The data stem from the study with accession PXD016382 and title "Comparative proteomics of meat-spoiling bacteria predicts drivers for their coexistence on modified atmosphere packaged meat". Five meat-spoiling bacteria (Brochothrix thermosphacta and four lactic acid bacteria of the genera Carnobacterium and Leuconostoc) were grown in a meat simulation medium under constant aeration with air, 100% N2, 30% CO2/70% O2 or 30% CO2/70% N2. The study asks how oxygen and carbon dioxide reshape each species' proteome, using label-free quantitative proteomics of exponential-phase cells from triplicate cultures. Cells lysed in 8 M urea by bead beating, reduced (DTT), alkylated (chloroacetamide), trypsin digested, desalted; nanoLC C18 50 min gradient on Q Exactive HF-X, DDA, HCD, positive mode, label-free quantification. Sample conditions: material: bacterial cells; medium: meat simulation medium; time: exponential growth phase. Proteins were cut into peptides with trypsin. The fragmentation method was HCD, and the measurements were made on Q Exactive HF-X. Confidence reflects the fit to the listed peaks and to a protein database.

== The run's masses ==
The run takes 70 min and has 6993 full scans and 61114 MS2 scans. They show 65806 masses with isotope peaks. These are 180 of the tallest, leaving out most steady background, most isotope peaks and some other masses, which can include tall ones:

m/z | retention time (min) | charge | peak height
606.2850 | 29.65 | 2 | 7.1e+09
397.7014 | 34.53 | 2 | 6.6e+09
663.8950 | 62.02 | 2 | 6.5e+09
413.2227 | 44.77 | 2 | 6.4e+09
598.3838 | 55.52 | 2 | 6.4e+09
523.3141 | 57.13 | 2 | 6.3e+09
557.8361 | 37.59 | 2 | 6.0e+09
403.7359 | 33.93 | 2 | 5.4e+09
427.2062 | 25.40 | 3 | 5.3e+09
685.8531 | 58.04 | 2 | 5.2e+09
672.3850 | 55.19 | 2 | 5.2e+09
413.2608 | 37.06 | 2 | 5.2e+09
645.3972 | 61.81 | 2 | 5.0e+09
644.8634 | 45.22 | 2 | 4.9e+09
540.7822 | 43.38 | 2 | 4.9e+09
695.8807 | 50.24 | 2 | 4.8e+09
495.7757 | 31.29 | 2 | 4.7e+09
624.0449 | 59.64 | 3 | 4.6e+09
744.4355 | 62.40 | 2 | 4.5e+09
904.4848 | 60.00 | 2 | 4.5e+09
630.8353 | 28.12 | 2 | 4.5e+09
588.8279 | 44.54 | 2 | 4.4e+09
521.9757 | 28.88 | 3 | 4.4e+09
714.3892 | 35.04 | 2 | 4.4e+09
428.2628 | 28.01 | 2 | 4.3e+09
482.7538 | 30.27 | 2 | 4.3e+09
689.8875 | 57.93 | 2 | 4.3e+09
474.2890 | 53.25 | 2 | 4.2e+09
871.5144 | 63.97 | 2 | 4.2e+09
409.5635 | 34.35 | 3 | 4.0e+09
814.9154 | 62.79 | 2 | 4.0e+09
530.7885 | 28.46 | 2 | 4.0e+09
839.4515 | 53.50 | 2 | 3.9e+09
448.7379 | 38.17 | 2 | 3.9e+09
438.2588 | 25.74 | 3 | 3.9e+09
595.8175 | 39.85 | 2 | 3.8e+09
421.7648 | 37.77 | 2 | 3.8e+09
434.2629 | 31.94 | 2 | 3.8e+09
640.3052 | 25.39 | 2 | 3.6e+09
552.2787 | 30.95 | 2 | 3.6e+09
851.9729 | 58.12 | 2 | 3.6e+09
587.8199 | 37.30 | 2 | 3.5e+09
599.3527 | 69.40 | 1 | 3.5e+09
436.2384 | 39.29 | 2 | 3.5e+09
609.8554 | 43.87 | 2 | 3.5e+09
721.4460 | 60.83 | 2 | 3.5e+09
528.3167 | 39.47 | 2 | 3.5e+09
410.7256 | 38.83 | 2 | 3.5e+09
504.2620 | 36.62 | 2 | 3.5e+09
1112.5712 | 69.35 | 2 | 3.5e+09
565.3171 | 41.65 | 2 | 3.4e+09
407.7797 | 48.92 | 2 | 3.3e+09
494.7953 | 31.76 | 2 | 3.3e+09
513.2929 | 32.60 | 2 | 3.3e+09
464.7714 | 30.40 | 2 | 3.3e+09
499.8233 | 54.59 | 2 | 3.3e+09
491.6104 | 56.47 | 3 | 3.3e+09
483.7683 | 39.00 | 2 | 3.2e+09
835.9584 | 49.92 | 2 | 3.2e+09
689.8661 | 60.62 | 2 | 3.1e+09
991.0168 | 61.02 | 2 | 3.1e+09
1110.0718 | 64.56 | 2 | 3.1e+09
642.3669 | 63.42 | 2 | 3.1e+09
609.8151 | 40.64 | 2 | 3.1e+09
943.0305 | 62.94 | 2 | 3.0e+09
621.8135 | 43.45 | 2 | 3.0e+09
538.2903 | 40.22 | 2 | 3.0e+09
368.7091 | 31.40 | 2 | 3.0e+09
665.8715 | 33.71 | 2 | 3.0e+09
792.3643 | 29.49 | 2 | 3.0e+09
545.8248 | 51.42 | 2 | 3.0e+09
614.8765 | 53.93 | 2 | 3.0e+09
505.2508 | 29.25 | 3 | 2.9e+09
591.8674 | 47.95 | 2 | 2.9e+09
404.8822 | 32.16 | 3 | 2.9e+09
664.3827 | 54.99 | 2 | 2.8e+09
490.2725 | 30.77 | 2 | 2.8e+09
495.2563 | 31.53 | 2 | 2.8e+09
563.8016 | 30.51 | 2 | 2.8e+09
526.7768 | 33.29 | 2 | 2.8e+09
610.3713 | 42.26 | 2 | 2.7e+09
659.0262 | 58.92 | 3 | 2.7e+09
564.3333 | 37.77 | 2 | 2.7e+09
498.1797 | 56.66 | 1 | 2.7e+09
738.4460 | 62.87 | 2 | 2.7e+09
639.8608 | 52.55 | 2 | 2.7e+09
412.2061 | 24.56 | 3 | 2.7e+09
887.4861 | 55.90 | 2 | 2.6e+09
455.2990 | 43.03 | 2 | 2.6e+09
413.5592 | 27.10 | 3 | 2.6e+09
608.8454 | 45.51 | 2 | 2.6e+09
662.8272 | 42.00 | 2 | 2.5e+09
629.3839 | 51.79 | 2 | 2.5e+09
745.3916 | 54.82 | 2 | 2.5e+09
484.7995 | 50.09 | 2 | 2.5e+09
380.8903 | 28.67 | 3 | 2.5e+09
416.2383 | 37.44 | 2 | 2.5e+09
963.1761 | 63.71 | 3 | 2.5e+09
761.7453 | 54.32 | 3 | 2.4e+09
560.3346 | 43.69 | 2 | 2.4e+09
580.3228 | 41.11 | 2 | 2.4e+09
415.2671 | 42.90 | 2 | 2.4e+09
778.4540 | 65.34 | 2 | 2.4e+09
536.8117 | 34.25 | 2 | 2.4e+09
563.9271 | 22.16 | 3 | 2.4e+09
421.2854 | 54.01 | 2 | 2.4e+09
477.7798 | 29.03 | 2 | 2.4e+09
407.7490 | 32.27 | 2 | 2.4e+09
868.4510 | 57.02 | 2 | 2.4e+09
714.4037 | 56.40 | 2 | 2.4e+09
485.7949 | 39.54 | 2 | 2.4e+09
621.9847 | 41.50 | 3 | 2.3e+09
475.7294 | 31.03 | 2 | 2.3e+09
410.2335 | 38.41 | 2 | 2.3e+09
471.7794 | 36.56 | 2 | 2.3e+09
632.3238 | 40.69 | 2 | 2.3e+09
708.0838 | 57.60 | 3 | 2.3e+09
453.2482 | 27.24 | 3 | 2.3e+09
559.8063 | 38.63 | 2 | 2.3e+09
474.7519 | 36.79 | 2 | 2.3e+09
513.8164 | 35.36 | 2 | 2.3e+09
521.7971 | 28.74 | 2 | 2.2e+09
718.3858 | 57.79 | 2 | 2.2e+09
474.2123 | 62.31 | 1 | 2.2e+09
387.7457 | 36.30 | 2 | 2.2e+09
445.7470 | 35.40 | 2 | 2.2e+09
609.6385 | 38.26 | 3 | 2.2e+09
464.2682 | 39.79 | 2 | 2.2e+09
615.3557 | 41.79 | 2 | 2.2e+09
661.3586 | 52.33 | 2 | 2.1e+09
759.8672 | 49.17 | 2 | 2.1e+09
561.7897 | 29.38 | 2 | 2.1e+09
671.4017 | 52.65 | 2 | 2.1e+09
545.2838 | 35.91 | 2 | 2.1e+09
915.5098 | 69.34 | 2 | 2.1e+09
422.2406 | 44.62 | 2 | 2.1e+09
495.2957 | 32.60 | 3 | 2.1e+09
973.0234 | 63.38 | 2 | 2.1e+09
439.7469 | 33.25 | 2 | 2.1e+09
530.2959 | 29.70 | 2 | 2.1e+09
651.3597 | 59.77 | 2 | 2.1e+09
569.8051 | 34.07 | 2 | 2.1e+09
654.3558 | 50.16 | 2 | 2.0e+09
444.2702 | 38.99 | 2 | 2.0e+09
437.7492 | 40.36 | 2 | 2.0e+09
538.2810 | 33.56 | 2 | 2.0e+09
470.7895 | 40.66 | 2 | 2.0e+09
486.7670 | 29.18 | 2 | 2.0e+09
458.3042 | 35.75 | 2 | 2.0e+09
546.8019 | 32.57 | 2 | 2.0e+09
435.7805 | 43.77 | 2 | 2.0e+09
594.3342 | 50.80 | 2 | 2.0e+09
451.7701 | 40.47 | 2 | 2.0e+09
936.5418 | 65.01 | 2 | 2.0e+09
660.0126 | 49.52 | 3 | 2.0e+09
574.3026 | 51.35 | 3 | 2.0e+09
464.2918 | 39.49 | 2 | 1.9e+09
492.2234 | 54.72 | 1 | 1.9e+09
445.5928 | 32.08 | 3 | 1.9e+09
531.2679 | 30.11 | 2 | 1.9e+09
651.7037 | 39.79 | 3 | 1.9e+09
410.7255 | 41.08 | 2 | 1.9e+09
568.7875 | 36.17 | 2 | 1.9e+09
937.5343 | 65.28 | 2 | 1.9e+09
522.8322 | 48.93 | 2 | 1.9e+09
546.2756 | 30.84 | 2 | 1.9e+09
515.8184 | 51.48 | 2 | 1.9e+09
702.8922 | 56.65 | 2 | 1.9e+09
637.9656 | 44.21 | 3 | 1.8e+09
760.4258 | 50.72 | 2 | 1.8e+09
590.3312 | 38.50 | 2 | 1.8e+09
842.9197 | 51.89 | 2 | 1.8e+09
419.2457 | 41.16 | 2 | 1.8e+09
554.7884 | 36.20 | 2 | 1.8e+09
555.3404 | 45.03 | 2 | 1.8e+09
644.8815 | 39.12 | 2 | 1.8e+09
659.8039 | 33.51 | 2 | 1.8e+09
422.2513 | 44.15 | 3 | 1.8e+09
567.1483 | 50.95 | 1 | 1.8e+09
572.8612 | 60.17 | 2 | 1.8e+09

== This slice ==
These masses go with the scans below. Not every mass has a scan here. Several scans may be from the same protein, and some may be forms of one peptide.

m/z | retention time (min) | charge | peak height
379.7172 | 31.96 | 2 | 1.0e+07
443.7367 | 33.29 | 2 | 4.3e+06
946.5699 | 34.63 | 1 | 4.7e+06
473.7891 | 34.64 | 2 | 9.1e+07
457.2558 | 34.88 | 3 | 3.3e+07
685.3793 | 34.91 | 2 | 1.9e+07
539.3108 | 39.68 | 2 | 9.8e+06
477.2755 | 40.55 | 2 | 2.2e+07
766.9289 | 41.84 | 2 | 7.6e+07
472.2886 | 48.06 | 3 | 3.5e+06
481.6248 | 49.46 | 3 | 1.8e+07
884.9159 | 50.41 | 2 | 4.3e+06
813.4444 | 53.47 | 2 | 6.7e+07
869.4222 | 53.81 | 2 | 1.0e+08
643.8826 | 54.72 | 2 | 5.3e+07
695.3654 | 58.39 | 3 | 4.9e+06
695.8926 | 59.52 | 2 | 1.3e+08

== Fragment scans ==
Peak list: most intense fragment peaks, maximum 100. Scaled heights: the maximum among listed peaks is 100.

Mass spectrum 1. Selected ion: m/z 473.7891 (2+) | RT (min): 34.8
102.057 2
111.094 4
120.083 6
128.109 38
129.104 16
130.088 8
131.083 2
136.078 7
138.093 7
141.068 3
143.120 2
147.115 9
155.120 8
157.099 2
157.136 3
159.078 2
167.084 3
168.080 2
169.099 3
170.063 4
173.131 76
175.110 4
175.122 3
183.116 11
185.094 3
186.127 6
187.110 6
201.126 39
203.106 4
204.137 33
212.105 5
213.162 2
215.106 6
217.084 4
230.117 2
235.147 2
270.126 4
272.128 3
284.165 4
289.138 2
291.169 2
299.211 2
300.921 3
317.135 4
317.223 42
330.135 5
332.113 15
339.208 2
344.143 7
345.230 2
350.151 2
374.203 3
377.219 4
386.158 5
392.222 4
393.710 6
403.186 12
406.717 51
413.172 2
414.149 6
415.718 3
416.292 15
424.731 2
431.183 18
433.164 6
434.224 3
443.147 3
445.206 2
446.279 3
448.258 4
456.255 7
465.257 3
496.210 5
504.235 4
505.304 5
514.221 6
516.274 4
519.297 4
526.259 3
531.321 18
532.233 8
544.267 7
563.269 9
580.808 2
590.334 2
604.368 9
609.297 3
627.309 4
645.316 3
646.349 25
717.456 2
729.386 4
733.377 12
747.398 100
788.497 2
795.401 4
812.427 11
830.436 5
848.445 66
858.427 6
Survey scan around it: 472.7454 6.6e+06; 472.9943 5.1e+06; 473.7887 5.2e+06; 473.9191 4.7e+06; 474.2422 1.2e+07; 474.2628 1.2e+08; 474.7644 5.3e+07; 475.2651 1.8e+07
Fragment annotation: 147.115 y1+, 204.137 y2+, 291.169 y3+, 392.222 y4+, 505.304 y5+, 604.368 y6+, 717.456 y7+, 788.497 y8+, 159.078 b2+, 230.117 b3+, 129.104 y1-H2O+, 130.088 y1-NH3+, 186.127 y2-H2O+, 187.110 y2-NH3+, 374.203 y4-H2O+, 141.068 b2-H2O+, 212.105 b3-H2O+, 131.083 a2+
Best match: GTAIVITSGK - strong
Protein: Septum site-determining protein MinD (minD, A0A2R8A131)
Likely interfering peptide: VDGLEVC[Carbamidomethyl]R (2+, m/z 474.24): 175.122 y1+, 215.106 b2+, 272.128 b3+, 434.224 y3+, 563.269 y4+, 733.377 y6+

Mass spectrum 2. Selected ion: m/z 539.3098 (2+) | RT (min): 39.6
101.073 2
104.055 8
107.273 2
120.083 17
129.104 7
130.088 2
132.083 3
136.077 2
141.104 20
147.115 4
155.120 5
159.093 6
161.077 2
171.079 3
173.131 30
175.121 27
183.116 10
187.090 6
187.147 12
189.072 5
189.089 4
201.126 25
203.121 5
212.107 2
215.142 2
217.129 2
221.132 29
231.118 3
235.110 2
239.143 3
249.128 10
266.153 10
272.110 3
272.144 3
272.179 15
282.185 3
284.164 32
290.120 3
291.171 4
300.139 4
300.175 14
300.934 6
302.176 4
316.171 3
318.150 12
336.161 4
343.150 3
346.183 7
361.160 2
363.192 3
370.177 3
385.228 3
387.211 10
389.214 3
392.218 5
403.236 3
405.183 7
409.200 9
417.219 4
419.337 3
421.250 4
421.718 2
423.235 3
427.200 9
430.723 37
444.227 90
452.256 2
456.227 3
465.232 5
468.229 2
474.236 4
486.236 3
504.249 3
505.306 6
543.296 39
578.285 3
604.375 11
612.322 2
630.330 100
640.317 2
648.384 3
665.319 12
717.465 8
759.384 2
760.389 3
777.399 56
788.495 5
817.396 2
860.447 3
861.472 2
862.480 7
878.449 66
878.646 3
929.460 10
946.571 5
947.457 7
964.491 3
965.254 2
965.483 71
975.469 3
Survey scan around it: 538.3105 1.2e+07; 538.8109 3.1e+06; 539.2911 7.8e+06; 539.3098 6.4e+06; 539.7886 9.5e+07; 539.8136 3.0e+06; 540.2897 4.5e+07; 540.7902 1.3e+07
Relative to scan 1, the neutral mass is about 131.04 Da heavier. Recurring here: scan 1's y1+, y3+, y4+, y5+, y6+, y7+ and y8+. Moved by the same mass: scan 1's b2+ to 290.120 (b3+ here), b3+ to 361.160 (b4+ here).
Fragment annotation: 147.115 y1+, 291.171 y3+, 392.218 y4+, 505.306 y5+, 604.375 y6+, 717.465 y7+, 788.495 y8+, 946.571 y10+, 189.072 b2+, 290.120 b3+, 361.160 b4+, 129.104 y1-H2O+, 130.088 y1-NH3+, 272.110 b3-H2O+, 343.150 b4-H2O+, 161.077 a2+, 104.055 imm M
Best match: MGTAIVITSGK - strong
Protein: Septum site-determining protein MinD (minD, A0A2R8A131)
Likely interfering peptide: LWISSQTDK (2+, m/z 539.29): 300.175 b2+, 363.192 y3+, 578.285 y5+, 665.319 y6+, 964.491 y8+

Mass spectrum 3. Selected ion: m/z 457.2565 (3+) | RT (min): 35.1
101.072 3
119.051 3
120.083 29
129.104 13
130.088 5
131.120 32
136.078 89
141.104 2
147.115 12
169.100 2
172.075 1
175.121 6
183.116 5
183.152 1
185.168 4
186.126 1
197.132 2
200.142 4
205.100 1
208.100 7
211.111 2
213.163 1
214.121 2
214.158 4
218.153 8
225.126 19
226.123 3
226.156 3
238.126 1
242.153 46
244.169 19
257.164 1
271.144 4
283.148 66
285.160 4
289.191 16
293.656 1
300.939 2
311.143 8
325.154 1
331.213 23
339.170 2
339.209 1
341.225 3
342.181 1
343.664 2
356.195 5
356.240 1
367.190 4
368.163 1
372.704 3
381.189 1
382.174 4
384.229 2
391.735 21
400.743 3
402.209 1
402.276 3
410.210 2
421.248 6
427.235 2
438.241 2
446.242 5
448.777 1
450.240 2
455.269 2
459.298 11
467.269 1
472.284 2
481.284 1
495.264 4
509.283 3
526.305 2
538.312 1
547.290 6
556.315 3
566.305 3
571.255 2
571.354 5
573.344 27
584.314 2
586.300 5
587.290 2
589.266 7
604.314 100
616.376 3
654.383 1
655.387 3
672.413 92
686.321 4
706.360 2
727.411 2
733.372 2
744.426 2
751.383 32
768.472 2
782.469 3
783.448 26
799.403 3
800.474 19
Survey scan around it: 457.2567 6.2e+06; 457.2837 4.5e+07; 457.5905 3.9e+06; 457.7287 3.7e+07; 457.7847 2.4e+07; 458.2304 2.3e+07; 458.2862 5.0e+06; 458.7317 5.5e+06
Fragment annotation: 147.115 y1+, 244.169 y2+, 472.284 y4+, 571.354 y5+, 589.266 b6+, 686.321 b7+, 343.664 b7++, 799.403 b8+, 129.104 y1-H2O+, 130.088 y1-NH3+, 571.255 b6-H2O+
Best match: SSNKGDPIVLDPK - strong
Protein: Septum site-determining protein MinD (minD, A0A2R8A131)
Likely interfering peptide: IQVNGLAAK (2+, m/z 457.28): 218.153 y2+, 242.153 b2+, 289.191 y3+, 341.225 b3+, 402.276 y4+, 455.269 b4+, 459.298 y5+, 573.344 y6+, 672.413 y7+, 800.474 y8+

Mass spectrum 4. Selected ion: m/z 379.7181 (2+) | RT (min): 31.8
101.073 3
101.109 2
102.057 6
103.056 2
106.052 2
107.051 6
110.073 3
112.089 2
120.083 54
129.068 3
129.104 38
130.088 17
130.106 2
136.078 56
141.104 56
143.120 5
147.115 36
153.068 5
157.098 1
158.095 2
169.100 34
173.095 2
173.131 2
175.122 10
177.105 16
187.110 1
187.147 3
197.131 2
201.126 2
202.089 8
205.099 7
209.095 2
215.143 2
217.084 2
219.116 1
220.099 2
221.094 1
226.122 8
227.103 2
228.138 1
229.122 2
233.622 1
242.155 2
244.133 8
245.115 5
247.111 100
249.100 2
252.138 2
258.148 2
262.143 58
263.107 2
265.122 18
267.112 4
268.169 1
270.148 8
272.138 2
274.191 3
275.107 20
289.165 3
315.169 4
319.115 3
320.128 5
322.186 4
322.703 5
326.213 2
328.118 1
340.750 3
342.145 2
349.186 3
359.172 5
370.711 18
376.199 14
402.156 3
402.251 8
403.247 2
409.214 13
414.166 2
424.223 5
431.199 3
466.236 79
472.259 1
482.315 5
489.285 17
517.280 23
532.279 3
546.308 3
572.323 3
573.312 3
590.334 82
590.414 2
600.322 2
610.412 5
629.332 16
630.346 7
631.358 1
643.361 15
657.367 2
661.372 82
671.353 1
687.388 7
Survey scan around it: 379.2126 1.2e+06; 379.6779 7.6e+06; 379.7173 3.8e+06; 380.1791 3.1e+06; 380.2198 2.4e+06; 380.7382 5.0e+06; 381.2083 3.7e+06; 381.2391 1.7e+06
Fragment annotation: 175.122 y1+, 274.191 y2+, 517.280 y4+, 687.388 y6+, 129.068 b2+, 242.155 b3+, 158.095 y1-NH3+, 101.073 a2+, 370.711 parent-H2O++, 102.057 imm E, 112.089 imm R-NH3
Best match: AGIENVR - weak
Protein: Malate transporter (BTBSAS_10242, A0A1D2LY35, Brochothrix thermosphacta), if the peptide is right

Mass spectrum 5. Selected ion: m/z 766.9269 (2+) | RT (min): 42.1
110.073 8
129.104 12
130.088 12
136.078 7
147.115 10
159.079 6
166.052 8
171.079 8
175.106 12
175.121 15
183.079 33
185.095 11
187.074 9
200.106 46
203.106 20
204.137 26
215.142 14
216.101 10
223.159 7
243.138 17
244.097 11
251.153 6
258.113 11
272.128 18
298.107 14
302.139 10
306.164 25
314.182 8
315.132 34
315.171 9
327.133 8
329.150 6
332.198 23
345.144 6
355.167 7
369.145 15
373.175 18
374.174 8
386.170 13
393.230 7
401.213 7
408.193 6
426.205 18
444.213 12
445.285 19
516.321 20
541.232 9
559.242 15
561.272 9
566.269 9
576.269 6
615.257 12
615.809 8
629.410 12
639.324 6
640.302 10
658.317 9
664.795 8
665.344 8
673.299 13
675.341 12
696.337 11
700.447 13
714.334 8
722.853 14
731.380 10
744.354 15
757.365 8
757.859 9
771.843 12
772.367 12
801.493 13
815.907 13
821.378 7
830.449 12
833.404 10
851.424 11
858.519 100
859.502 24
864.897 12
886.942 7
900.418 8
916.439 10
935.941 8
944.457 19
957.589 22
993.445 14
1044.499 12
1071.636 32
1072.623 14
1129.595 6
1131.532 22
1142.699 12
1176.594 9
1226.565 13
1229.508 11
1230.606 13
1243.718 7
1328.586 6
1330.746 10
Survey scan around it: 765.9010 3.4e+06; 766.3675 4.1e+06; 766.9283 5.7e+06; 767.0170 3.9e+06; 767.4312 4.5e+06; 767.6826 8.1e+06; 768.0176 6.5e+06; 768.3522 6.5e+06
Fragment annotation: 147.115 y1+, 204.137 y2+, 332.198 y3+, 445.285 y4+, 516.321 y5+, 629.410 y6+, 700.447 y7+, 801.493 y8+, 858.519 y9+, 957.589 y10+, 1071.636 y11+, 1243.718 y13+, 1330.746 y14+, 203.106 b2+, 576.269 b6+, 675.341 b7+, 833.404 b9+, 129.104 y1-H2O+, 130.088 y1-NH3+, 315.171 y3-NH3+, 185.095 b2-H2O+, 272.128 b3-H2O+, 373.175 b4-H2O+, 444.213 b5-H2O+, 559.242 b6-NH3+, 658.317 b7-NH3+, 374.174 internal STAN
Best match: TTSTANVGTALALQGK - very strong
Protein: Septum site-determining protein MinD (minD, A0A2R8A131)

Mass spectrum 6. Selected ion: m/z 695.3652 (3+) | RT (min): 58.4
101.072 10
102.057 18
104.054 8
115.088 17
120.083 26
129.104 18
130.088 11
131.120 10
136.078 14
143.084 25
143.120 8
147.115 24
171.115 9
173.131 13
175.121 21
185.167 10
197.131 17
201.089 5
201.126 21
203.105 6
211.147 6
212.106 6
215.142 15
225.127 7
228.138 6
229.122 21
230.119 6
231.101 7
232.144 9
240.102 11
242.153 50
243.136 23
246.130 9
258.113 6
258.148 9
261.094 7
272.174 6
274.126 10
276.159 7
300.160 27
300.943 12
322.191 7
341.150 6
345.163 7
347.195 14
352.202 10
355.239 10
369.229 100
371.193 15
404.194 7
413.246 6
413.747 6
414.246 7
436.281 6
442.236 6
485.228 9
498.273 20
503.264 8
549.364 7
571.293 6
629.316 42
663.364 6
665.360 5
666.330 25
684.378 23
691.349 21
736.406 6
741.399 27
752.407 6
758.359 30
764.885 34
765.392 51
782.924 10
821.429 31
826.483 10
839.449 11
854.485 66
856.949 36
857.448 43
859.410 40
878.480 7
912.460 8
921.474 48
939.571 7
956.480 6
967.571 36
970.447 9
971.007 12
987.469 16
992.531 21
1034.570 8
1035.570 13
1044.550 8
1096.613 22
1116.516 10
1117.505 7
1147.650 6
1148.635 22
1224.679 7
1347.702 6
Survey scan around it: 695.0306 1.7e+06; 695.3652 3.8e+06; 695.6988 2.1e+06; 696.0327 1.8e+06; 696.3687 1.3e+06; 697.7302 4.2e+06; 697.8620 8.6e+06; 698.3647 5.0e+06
Fragment annotation: 175.121 y1+, 272.174 y2+, 369.229 y3+, 498.273 y4+, 629.316 y5+, 758.359 y6+, 859.410 y7+, 987.469 y8+, 1116.516 y9+, 571.293 b5+, 684.378 b6+, 741.399 b7+, 854.485 b8+, 967.571 b9+, 1096.613 b10+, 1224.679 b11+, 663.364 b12++, 352.202 y3-NH3+, 970.447 y8-NH3+, 485.228 y8-H2O++, 691.349 y12-H2O++, 939.571 a9+, 413.246 internal GLLE, 101.072 imm Q, 102.057 imm E, 104.054 imm M
Best match: DADRIIGLLEQTEMEPPR selected as M+1 - very strong
Protein: Septum site-determining protein MinD (minD, A0A2R8A131)

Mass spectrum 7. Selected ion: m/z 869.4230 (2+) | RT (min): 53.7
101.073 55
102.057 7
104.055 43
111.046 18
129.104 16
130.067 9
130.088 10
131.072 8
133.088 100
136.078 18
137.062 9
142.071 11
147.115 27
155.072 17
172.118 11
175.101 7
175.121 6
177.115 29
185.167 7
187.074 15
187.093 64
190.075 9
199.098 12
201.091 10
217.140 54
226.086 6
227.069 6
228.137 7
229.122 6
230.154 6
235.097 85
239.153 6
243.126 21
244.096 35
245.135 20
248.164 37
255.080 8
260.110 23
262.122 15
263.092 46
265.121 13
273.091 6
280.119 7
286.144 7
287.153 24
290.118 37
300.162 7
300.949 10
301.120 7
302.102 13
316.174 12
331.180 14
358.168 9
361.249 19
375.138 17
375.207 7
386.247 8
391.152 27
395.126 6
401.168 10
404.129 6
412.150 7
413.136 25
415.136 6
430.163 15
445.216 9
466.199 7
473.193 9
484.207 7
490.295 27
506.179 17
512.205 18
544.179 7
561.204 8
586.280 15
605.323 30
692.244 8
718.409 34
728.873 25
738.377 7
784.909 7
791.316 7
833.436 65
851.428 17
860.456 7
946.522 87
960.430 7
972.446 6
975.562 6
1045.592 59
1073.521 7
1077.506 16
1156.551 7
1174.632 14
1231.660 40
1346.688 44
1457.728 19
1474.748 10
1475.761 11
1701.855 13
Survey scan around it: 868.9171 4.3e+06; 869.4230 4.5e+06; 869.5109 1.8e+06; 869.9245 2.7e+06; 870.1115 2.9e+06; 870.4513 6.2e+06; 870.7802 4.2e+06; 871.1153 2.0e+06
Fragment annotation: 147.115 y1+, 248.164 y2+, 361.249 y3+, 490.295 y4+, 605.323 y5+, 718.409 y6+, 833.436 y7+, 946.522 y8+, 1045.592 y9+, 1174.632 y10+, 1231.660 y11+, 1346.688 y12+, 1474.748 y13+, 263.092 b2+, 391.152 b3+, 506.179 b4+, 692.244 b6+, 791.316 b7+, 129.104 y1-H2O+, 130.088 y1-NH3+, 230.154 y2-H2O+, 1457.728 y13-NH3+, 728.873 y13-H2O++, 235.097 a2+, 187.074 internal GE, 229.122 internal EV, 244.096 internal QD, 260.110 internal MQ, 286.144 internal GEV, 301.120 internal QDG, 302.102 internal DGE, 358.168 internal IDE, 375.138 internal MQD, 430.163 internal QDGE, 473.193 internal DIDE, 101.073 imm Q, 102.057 imm E, 104.055 imm M, 1475.761 y13+ isotope
Best match: MMQDGEVLDIDEITK selected as M+1 - very strong
Protein: Septum site-determining protein MinD (minD, A0A2R8A131)

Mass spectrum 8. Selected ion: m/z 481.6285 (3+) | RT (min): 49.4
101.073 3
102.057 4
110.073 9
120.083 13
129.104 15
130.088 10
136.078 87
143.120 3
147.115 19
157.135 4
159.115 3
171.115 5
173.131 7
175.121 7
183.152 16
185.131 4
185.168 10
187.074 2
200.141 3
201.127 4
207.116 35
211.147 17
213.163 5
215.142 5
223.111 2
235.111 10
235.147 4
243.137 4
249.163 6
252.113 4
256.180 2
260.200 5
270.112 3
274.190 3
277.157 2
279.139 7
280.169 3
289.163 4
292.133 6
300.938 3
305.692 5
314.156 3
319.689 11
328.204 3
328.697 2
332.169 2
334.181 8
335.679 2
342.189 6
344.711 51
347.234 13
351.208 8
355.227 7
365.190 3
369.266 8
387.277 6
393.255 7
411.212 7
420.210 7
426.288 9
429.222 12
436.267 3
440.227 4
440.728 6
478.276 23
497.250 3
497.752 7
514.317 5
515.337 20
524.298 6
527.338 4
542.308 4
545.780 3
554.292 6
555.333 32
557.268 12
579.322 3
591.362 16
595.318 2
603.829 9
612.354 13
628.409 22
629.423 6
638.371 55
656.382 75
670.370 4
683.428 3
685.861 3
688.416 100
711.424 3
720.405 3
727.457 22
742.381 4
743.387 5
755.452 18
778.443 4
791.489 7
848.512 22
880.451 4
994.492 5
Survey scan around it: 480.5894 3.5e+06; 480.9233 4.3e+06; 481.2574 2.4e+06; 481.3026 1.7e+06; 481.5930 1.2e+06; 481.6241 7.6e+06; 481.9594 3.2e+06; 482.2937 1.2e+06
Fragment annotation: 147.115 y1+, 260.200 y2+, 347.234 y3+, 478.276 y4+, 591.362 y5+, 688.416 y6+, 344.711 y6++, 256.180 b2+, 369.266 b3+, 426.288 b4+, 555.333 b5+, 656.382 b6+, 328.697 b6++, 755.452 b7+, 129.104 y1-H2O+, 130.088 y1-NH3+, 120.083 b2-NH3++, 638.371 b6-H2O+, 319.689 b6-H2O++, 527.338 a5+, 727.457 a7+, 173.131 internal TV-CO, 183.152 internal PL-CO, 185.168 internal VL-CO, 187.074 internal GE, 201.127 internal TV, 211.147 internal PL, 213.163 internal VL, 314.156 internal LMS-H2O, 332.169 internal LMS, 342.189 internal PLM, 429.222 internal PLMS, 542.308 internal PLMSL, 102.057 imm E
Best match: RVLGETVPLMSLK - strong
Protein: Septum site-determining protein MinD (minD, A0A2R8A131)
Likely interfering peptide: LGYLQIVR (2+, m/z 481.30): 171.115 b2+, 175.121 y1+, 274.190 y2+, 334.181 b3+, 387.277 y3+, 515.337 y4+, 791.489 y6+, 848.512 y7+

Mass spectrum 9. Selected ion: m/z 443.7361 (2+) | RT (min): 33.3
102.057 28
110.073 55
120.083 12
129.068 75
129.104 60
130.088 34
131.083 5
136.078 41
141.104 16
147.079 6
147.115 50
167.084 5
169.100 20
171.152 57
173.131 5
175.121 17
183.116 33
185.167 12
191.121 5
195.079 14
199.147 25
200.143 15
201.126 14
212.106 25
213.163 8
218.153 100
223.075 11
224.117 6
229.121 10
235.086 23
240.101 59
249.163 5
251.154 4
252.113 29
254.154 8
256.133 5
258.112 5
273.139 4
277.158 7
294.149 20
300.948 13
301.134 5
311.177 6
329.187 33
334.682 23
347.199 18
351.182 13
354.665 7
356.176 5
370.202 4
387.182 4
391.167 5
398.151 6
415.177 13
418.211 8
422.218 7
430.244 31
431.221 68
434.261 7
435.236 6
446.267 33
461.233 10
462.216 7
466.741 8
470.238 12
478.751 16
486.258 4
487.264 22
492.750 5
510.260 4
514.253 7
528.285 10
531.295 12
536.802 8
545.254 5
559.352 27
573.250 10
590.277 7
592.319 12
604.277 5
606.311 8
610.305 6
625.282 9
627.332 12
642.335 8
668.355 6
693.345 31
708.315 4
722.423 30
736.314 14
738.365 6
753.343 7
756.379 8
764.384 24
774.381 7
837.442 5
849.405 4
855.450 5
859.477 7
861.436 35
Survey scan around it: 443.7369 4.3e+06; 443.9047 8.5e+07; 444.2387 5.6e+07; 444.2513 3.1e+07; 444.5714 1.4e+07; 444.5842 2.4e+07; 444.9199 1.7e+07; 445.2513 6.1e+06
Fragment annotation: none made
Best match: unassigned

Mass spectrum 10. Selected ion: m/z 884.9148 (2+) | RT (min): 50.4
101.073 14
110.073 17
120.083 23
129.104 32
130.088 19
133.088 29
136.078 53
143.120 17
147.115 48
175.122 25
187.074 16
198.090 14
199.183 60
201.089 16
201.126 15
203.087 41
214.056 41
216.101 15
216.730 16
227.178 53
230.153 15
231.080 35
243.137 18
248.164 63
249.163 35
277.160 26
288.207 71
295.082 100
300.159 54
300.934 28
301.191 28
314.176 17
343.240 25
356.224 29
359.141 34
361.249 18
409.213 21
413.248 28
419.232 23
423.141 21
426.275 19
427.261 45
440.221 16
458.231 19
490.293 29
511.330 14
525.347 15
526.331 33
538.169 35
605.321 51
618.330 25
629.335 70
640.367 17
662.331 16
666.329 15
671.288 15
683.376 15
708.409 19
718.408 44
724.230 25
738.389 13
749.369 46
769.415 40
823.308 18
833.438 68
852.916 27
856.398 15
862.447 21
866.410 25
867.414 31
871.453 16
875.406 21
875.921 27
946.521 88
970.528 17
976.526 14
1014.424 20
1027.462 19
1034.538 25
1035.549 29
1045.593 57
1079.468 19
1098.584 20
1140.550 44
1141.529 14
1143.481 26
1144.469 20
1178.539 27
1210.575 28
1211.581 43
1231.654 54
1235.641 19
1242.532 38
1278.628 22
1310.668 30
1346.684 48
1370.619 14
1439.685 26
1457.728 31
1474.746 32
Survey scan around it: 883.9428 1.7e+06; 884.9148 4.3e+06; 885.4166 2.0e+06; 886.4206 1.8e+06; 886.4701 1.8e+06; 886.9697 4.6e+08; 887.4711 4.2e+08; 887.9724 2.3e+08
Fragment annotation: 147.115 y1+, 248.164 y2+, 361.249 y3+, 490.293 y4+, 605.321 y5+, 718.408 y6+, 833.438 y7+, 946.521 y8+, 1045.593 y9+, 1231.654 y11+, 1346.684 y12+, 1474.746 y13+, 295.082 b2+, 423.141 b3+, 538.169 b4+, 724.230 b6+, 823.308 b7+, 129.104 y1-H2O+, 130.088 y1-NH3+, 230.153 y2-H2O+, 343.240 y3-H2O+, 1457.728 y13-NH3+, 231.080 b2-CH4SO+, 359.141 b3-CH4SO+, 852.916 parent-CH4SO++, 101.073 imm Q
Best match: M[Oxidation]M[Oxidation]QDGEVLDIDEITK - very strong
Protein: Septum site-determining protein MinD (minD, A0A2R8A131)

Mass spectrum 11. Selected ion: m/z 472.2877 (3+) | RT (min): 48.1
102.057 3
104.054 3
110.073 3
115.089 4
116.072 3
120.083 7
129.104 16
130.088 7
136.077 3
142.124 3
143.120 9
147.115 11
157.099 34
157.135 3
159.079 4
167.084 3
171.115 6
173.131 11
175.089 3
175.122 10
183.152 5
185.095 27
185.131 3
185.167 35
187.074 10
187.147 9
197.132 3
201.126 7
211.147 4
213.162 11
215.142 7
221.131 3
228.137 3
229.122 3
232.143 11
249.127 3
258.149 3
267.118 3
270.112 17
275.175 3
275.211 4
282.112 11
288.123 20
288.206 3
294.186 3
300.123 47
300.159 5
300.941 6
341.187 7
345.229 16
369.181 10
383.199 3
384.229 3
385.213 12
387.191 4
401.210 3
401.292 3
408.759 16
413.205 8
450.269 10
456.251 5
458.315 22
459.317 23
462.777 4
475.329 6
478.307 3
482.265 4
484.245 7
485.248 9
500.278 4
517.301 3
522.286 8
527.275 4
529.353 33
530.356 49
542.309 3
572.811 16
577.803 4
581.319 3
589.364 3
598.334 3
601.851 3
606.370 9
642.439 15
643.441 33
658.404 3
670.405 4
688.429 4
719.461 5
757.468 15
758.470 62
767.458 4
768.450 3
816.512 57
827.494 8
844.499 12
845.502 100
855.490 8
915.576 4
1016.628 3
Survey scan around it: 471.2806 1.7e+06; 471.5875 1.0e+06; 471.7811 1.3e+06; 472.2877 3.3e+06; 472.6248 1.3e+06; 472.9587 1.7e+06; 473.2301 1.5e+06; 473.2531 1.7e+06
Fragment annotation: 147.115 y1+, 275.211 y2+, 475.329 y4+, 606.370 y5+, 719.461 y6+, 816.512 y7+, 408.759 y7++, 915.576 y8+, 1016.628 y9+, 601.851 y11++, 213.162 b2+, 500.278 b5+, 129.104 y1-H2O+, 130.088 y1-NH3+, 482.265 b5-H2O+, 185.167 a2+, 102.057 imm E, 104.054 imm M
Best match: VLGETVPLMSLKK - very strong
Protein: Septum site-determining protein MinD (minD, A0A2R8A131)

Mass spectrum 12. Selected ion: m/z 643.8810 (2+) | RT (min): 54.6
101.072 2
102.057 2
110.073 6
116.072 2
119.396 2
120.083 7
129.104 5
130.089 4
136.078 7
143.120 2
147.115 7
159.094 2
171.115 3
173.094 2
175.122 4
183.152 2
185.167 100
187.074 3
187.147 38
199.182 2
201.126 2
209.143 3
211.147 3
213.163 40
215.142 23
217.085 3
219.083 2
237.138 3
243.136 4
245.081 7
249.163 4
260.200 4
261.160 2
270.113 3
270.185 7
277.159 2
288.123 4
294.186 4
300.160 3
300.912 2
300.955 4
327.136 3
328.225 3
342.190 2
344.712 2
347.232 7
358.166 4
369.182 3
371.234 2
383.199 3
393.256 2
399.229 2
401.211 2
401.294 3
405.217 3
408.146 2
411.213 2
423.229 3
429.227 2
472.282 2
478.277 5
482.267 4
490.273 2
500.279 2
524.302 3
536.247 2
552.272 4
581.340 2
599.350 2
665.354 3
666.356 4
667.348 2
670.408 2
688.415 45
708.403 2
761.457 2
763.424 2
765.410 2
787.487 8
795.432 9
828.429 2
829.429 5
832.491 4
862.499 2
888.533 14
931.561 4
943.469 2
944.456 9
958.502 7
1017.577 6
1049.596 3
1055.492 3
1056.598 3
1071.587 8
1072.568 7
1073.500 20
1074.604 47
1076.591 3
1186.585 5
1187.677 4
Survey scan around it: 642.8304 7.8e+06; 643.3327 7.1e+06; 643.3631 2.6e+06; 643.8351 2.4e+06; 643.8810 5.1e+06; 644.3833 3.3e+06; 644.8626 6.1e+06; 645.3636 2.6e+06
Against scan 11, this peptide measures about 128.09 Da lighter. Shared peaks include that scan's b2+, b5+ and y1+. Shifted by that mass, divided by the ion's charge: scan 11's y4+ to 347.232 (y3+ here), y5+ to 478.277 (y4+ here), y7+ to 688.415 (y6+ here), y7++ to 344.712 (y6++ here), y8+ to 787.487 (y7+ here).
Fragment annotation: 147.115 y1+, 260.200 y2+, 347.232 y3+, 478.277 y4+, 688.415 y6+, 344.712 y6++, 787.487 y7+, 888.533 y8+, 1017.577 y9+, 1074.604 y10+, 1187.677 y11+, 213.163 b2+, 270.185 b3+, 399.229 b4+, 500.279 b5+, 599.350 b6+, 129.104 y1-H2O+, 130.089 y1-NH3+, 670.408 y6-H2O+, 1056.598 y10-H2O+, 482.267 b5-H2O+, 581.340 b6-H2O+, 185.167 a2+, 371.234 a4+, 472.282 a5+, 143.120 internal LG-CO, 171.115 internal LG, 183.152 internal PL-CO, 187.074 internal GE, 201.126 internal TV, 211.147 internal PL, 219.083 internal MS, 270.113 internal GET-H2O, 288.123 internal GET, 300.160 internal LGE, 342.190 internal PLM, 401.211 internal LGET, 102.057 imm E
Best match: VLGETVPLMSLK - very strong
Protein: Septum site-determining protein MinD (minD, A0A2R8A131)

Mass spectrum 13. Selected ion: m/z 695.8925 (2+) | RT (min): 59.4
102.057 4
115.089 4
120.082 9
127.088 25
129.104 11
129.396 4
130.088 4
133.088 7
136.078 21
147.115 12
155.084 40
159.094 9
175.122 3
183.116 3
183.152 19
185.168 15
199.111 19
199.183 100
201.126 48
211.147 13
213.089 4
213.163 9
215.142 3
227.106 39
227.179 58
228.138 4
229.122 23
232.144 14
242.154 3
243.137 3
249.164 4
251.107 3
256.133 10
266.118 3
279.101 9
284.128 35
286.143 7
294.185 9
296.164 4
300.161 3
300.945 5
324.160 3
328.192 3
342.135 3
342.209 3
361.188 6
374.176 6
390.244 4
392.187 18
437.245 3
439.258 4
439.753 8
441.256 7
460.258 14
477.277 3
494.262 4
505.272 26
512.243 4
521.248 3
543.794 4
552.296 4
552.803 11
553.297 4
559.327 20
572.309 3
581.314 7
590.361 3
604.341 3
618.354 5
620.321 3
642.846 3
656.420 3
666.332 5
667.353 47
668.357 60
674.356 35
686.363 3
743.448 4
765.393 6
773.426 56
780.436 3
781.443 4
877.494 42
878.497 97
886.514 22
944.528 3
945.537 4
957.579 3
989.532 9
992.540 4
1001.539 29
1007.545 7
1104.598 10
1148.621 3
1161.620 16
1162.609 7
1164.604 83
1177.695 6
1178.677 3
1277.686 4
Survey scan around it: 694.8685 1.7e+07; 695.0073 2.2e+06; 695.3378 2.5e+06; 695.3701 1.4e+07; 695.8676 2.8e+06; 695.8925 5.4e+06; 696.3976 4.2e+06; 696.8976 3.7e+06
Fragment annotation: 175.122 y1+, 232.144 y2+, 361.188 y3+, 460.258 y4+, 559.327 y5+, 674.356 y6+, 773.426 y7+, 886.514 y8+, 1001.539 y9+, 1164.604 y10+, 1277.686 y11+, 227.179 b2+, 390.244 b3+, 505.272 b4+, 618.354 b5+, 199.183 a2+, 477.277 a4+, 590.361 a5+, 328.192 internal DIV, 392.187 internal IYD, 102.057 imm E, 136.078 imm Y
Best match: IIYDIVDVVEGR - very strong
Protein: Septum site-determining protein MinD (minD, A0A2R8A131)
Likely interfering peptide: DLGPEPIPEFFK (2+, m/z 694.87): 147.115 y1+, 229.122 b2+, 286.143 b3+, 294.185 y2+, 441.256 y3+, 512.243 b5+, 667.353 y5+, 780.436 y6+, 877.494 y7+

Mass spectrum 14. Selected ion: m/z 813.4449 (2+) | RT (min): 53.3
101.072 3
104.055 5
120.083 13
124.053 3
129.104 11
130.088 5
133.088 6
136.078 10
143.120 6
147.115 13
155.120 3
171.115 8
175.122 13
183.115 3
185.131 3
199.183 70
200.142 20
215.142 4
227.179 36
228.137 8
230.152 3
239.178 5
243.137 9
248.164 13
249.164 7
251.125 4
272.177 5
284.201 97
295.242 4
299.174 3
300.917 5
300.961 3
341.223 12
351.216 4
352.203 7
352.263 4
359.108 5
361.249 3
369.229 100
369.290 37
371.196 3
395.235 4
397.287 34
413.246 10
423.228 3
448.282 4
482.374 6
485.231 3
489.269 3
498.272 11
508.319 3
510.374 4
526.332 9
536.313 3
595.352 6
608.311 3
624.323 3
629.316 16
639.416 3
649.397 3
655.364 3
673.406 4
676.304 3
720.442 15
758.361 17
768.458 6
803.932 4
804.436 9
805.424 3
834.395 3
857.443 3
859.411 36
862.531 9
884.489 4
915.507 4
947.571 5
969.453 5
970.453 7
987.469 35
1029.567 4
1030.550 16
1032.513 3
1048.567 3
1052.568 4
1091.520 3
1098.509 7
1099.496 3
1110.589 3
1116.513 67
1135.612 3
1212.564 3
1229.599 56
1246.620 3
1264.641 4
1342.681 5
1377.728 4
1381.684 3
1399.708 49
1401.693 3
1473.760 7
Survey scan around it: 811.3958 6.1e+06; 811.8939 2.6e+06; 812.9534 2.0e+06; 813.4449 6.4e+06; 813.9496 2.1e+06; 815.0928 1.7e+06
Fragment annotation: 175.122 y1+, 272.177 y2+, 369.229 y3+, 498.272 y4+, 629.316 y5+, 758.361 y6+, 859.411 y7+, 987.469 y8+, 1116.513 y9+, 1229.599 y10+, 1342.681 y11+, 1399.708 y12+, 227.179 b2+, 284.201 b3+, 397.287 b4+, 510.374 b5+, 639.416 b6+, 351.216 y3-H2O+, 352.203 y3-NH3+, 969.453 y8-H2O+, 485.231 y8-H2O++, 1098.509 y9-H2O+, 1099.496 y9-NH3+, 1212.564 y10-NH3+, 199.183 a2+, 369.290 a4+, 482.374 a5+, 804.436 parent-H2O++, 143.120 internal IG-CO, 171.115 internal IG, 215.142 internal LE-CO, 243.137 internal LE, 371.196 internal LEQ, 413.246 internal GLLE, 101.072 imm Q, 104.055 imm M
Best match: IIGLLEQTEMEPPR - very strong
Protein: Septum site-determining protein MinD (minD, A0A2R8A131)

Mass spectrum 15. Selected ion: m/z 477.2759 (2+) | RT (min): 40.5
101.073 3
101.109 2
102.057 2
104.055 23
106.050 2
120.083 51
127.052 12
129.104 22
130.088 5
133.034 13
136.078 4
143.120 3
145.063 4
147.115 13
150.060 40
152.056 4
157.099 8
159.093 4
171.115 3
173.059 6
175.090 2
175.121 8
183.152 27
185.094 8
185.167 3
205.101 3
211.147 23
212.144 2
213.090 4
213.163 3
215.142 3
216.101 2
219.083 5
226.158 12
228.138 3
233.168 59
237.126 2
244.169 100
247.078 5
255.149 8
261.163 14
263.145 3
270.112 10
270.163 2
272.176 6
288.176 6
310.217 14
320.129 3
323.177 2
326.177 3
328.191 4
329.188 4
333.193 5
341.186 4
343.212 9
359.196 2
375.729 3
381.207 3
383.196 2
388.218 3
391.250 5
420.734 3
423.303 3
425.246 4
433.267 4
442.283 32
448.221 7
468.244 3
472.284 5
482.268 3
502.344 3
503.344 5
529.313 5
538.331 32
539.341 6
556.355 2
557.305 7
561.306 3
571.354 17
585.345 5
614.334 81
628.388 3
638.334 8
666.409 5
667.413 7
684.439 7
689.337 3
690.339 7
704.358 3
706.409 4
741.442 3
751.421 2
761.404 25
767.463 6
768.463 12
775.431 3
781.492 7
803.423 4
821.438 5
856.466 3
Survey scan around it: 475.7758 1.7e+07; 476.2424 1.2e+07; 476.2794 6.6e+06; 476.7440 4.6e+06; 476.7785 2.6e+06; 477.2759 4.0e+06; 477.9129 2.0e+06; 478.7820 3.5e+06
Compared with scan 3, the neutral mass is about 416.21 Da lighter. The peaks in common include that scan's y1+, y2+, y4+ and y5+. Moved by the same mass: scan 3's b6+ to 173.059 (b2+ here), b7+ to 270.112 (b3+ here), b8+ to 383.196 (b4+ here).
Fragment annotation: 147.115 y1+, 244.169 y2+, 359.196 y3+, 472.284 y4+, 571.354 y5+, 684.439 y6+, 781.492 y7+, 391.250 y7++, 173.059 b2+, 270.112 b3+, 383.196 b4+, 482.268 b5+, 129.104 y1-H2O+, 130.088 y1-NH3+, 226.158 y2-H2O+, 341.186 y3-H2O+, 667.413 y6-NH3+, 145.063 a2+, 310.217 internal PIV, 326.177 internal DPI, 328.191 internal VLD, 423.303 internal PIVL, 425.246 internal DPIV, 538.331 internal PIVLD, 101.109 imm K
Best match: GDPIVLDPK - very strong
Protein: Septum site-determining protein MinD (minD, A0A2R8A131)

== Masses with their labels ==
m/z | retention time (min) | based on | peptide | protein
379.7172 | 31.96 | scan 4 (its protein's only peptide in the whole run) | AGIENVR (only a guess) | Malate transporter (A0A1D2LY35), if the peptide is right (rests on one peptide)
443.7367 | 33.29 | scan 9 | unassigned | -
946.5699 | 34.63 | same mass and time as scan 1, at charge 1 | GTAIVITSGK | minD
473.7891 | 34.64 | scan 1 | GTAIVITSGK | minD
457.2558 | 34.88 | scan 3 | SSNKGDPIVLDPK | minD
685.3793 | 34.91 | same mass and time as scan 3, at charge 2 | SSNKGDPIVLDPK | minD
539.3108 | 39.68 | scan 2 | MGTAIVITSGK | minD
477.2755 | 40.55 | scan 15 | GDPIVLDPK | minD
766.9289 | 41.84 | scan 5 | TTSTANVGTALALQGK | minD
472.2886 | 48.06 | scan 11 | VLGETVPLMSLKK | minD
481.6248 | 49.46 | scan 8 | RVLGETVPLMSLK | minD
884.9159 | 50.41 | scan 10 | M[Oxidation]M[Oxidation]QDGEVLDIDEITK | minD
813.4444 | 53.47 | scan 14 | IIGLLEQTEMEPPR | minD
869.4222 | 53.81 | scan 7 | MMQDGEVLDIDEITK selected as M+1 | minD
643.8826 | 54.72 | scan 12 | VLGETVPLMSLK | minD
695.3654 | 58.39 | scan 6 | DADRIIGLLEQTEMEPPR selected as M+1 | minD
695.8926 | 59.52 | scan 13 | IIYDIVDVVEGR | minD

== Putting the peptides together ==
- Scans 1, 2, 3, 5, 6, 7, 8, 10, 11, 12, 13, 14 and 15: 12 peptides of Septum site-determining protein MinD (minD, A0A2R8A131). These scans cover residues 1-11, 17-32, 56-67, 152-169, 179-193, 212-224 and 237-250 of its 262 residues.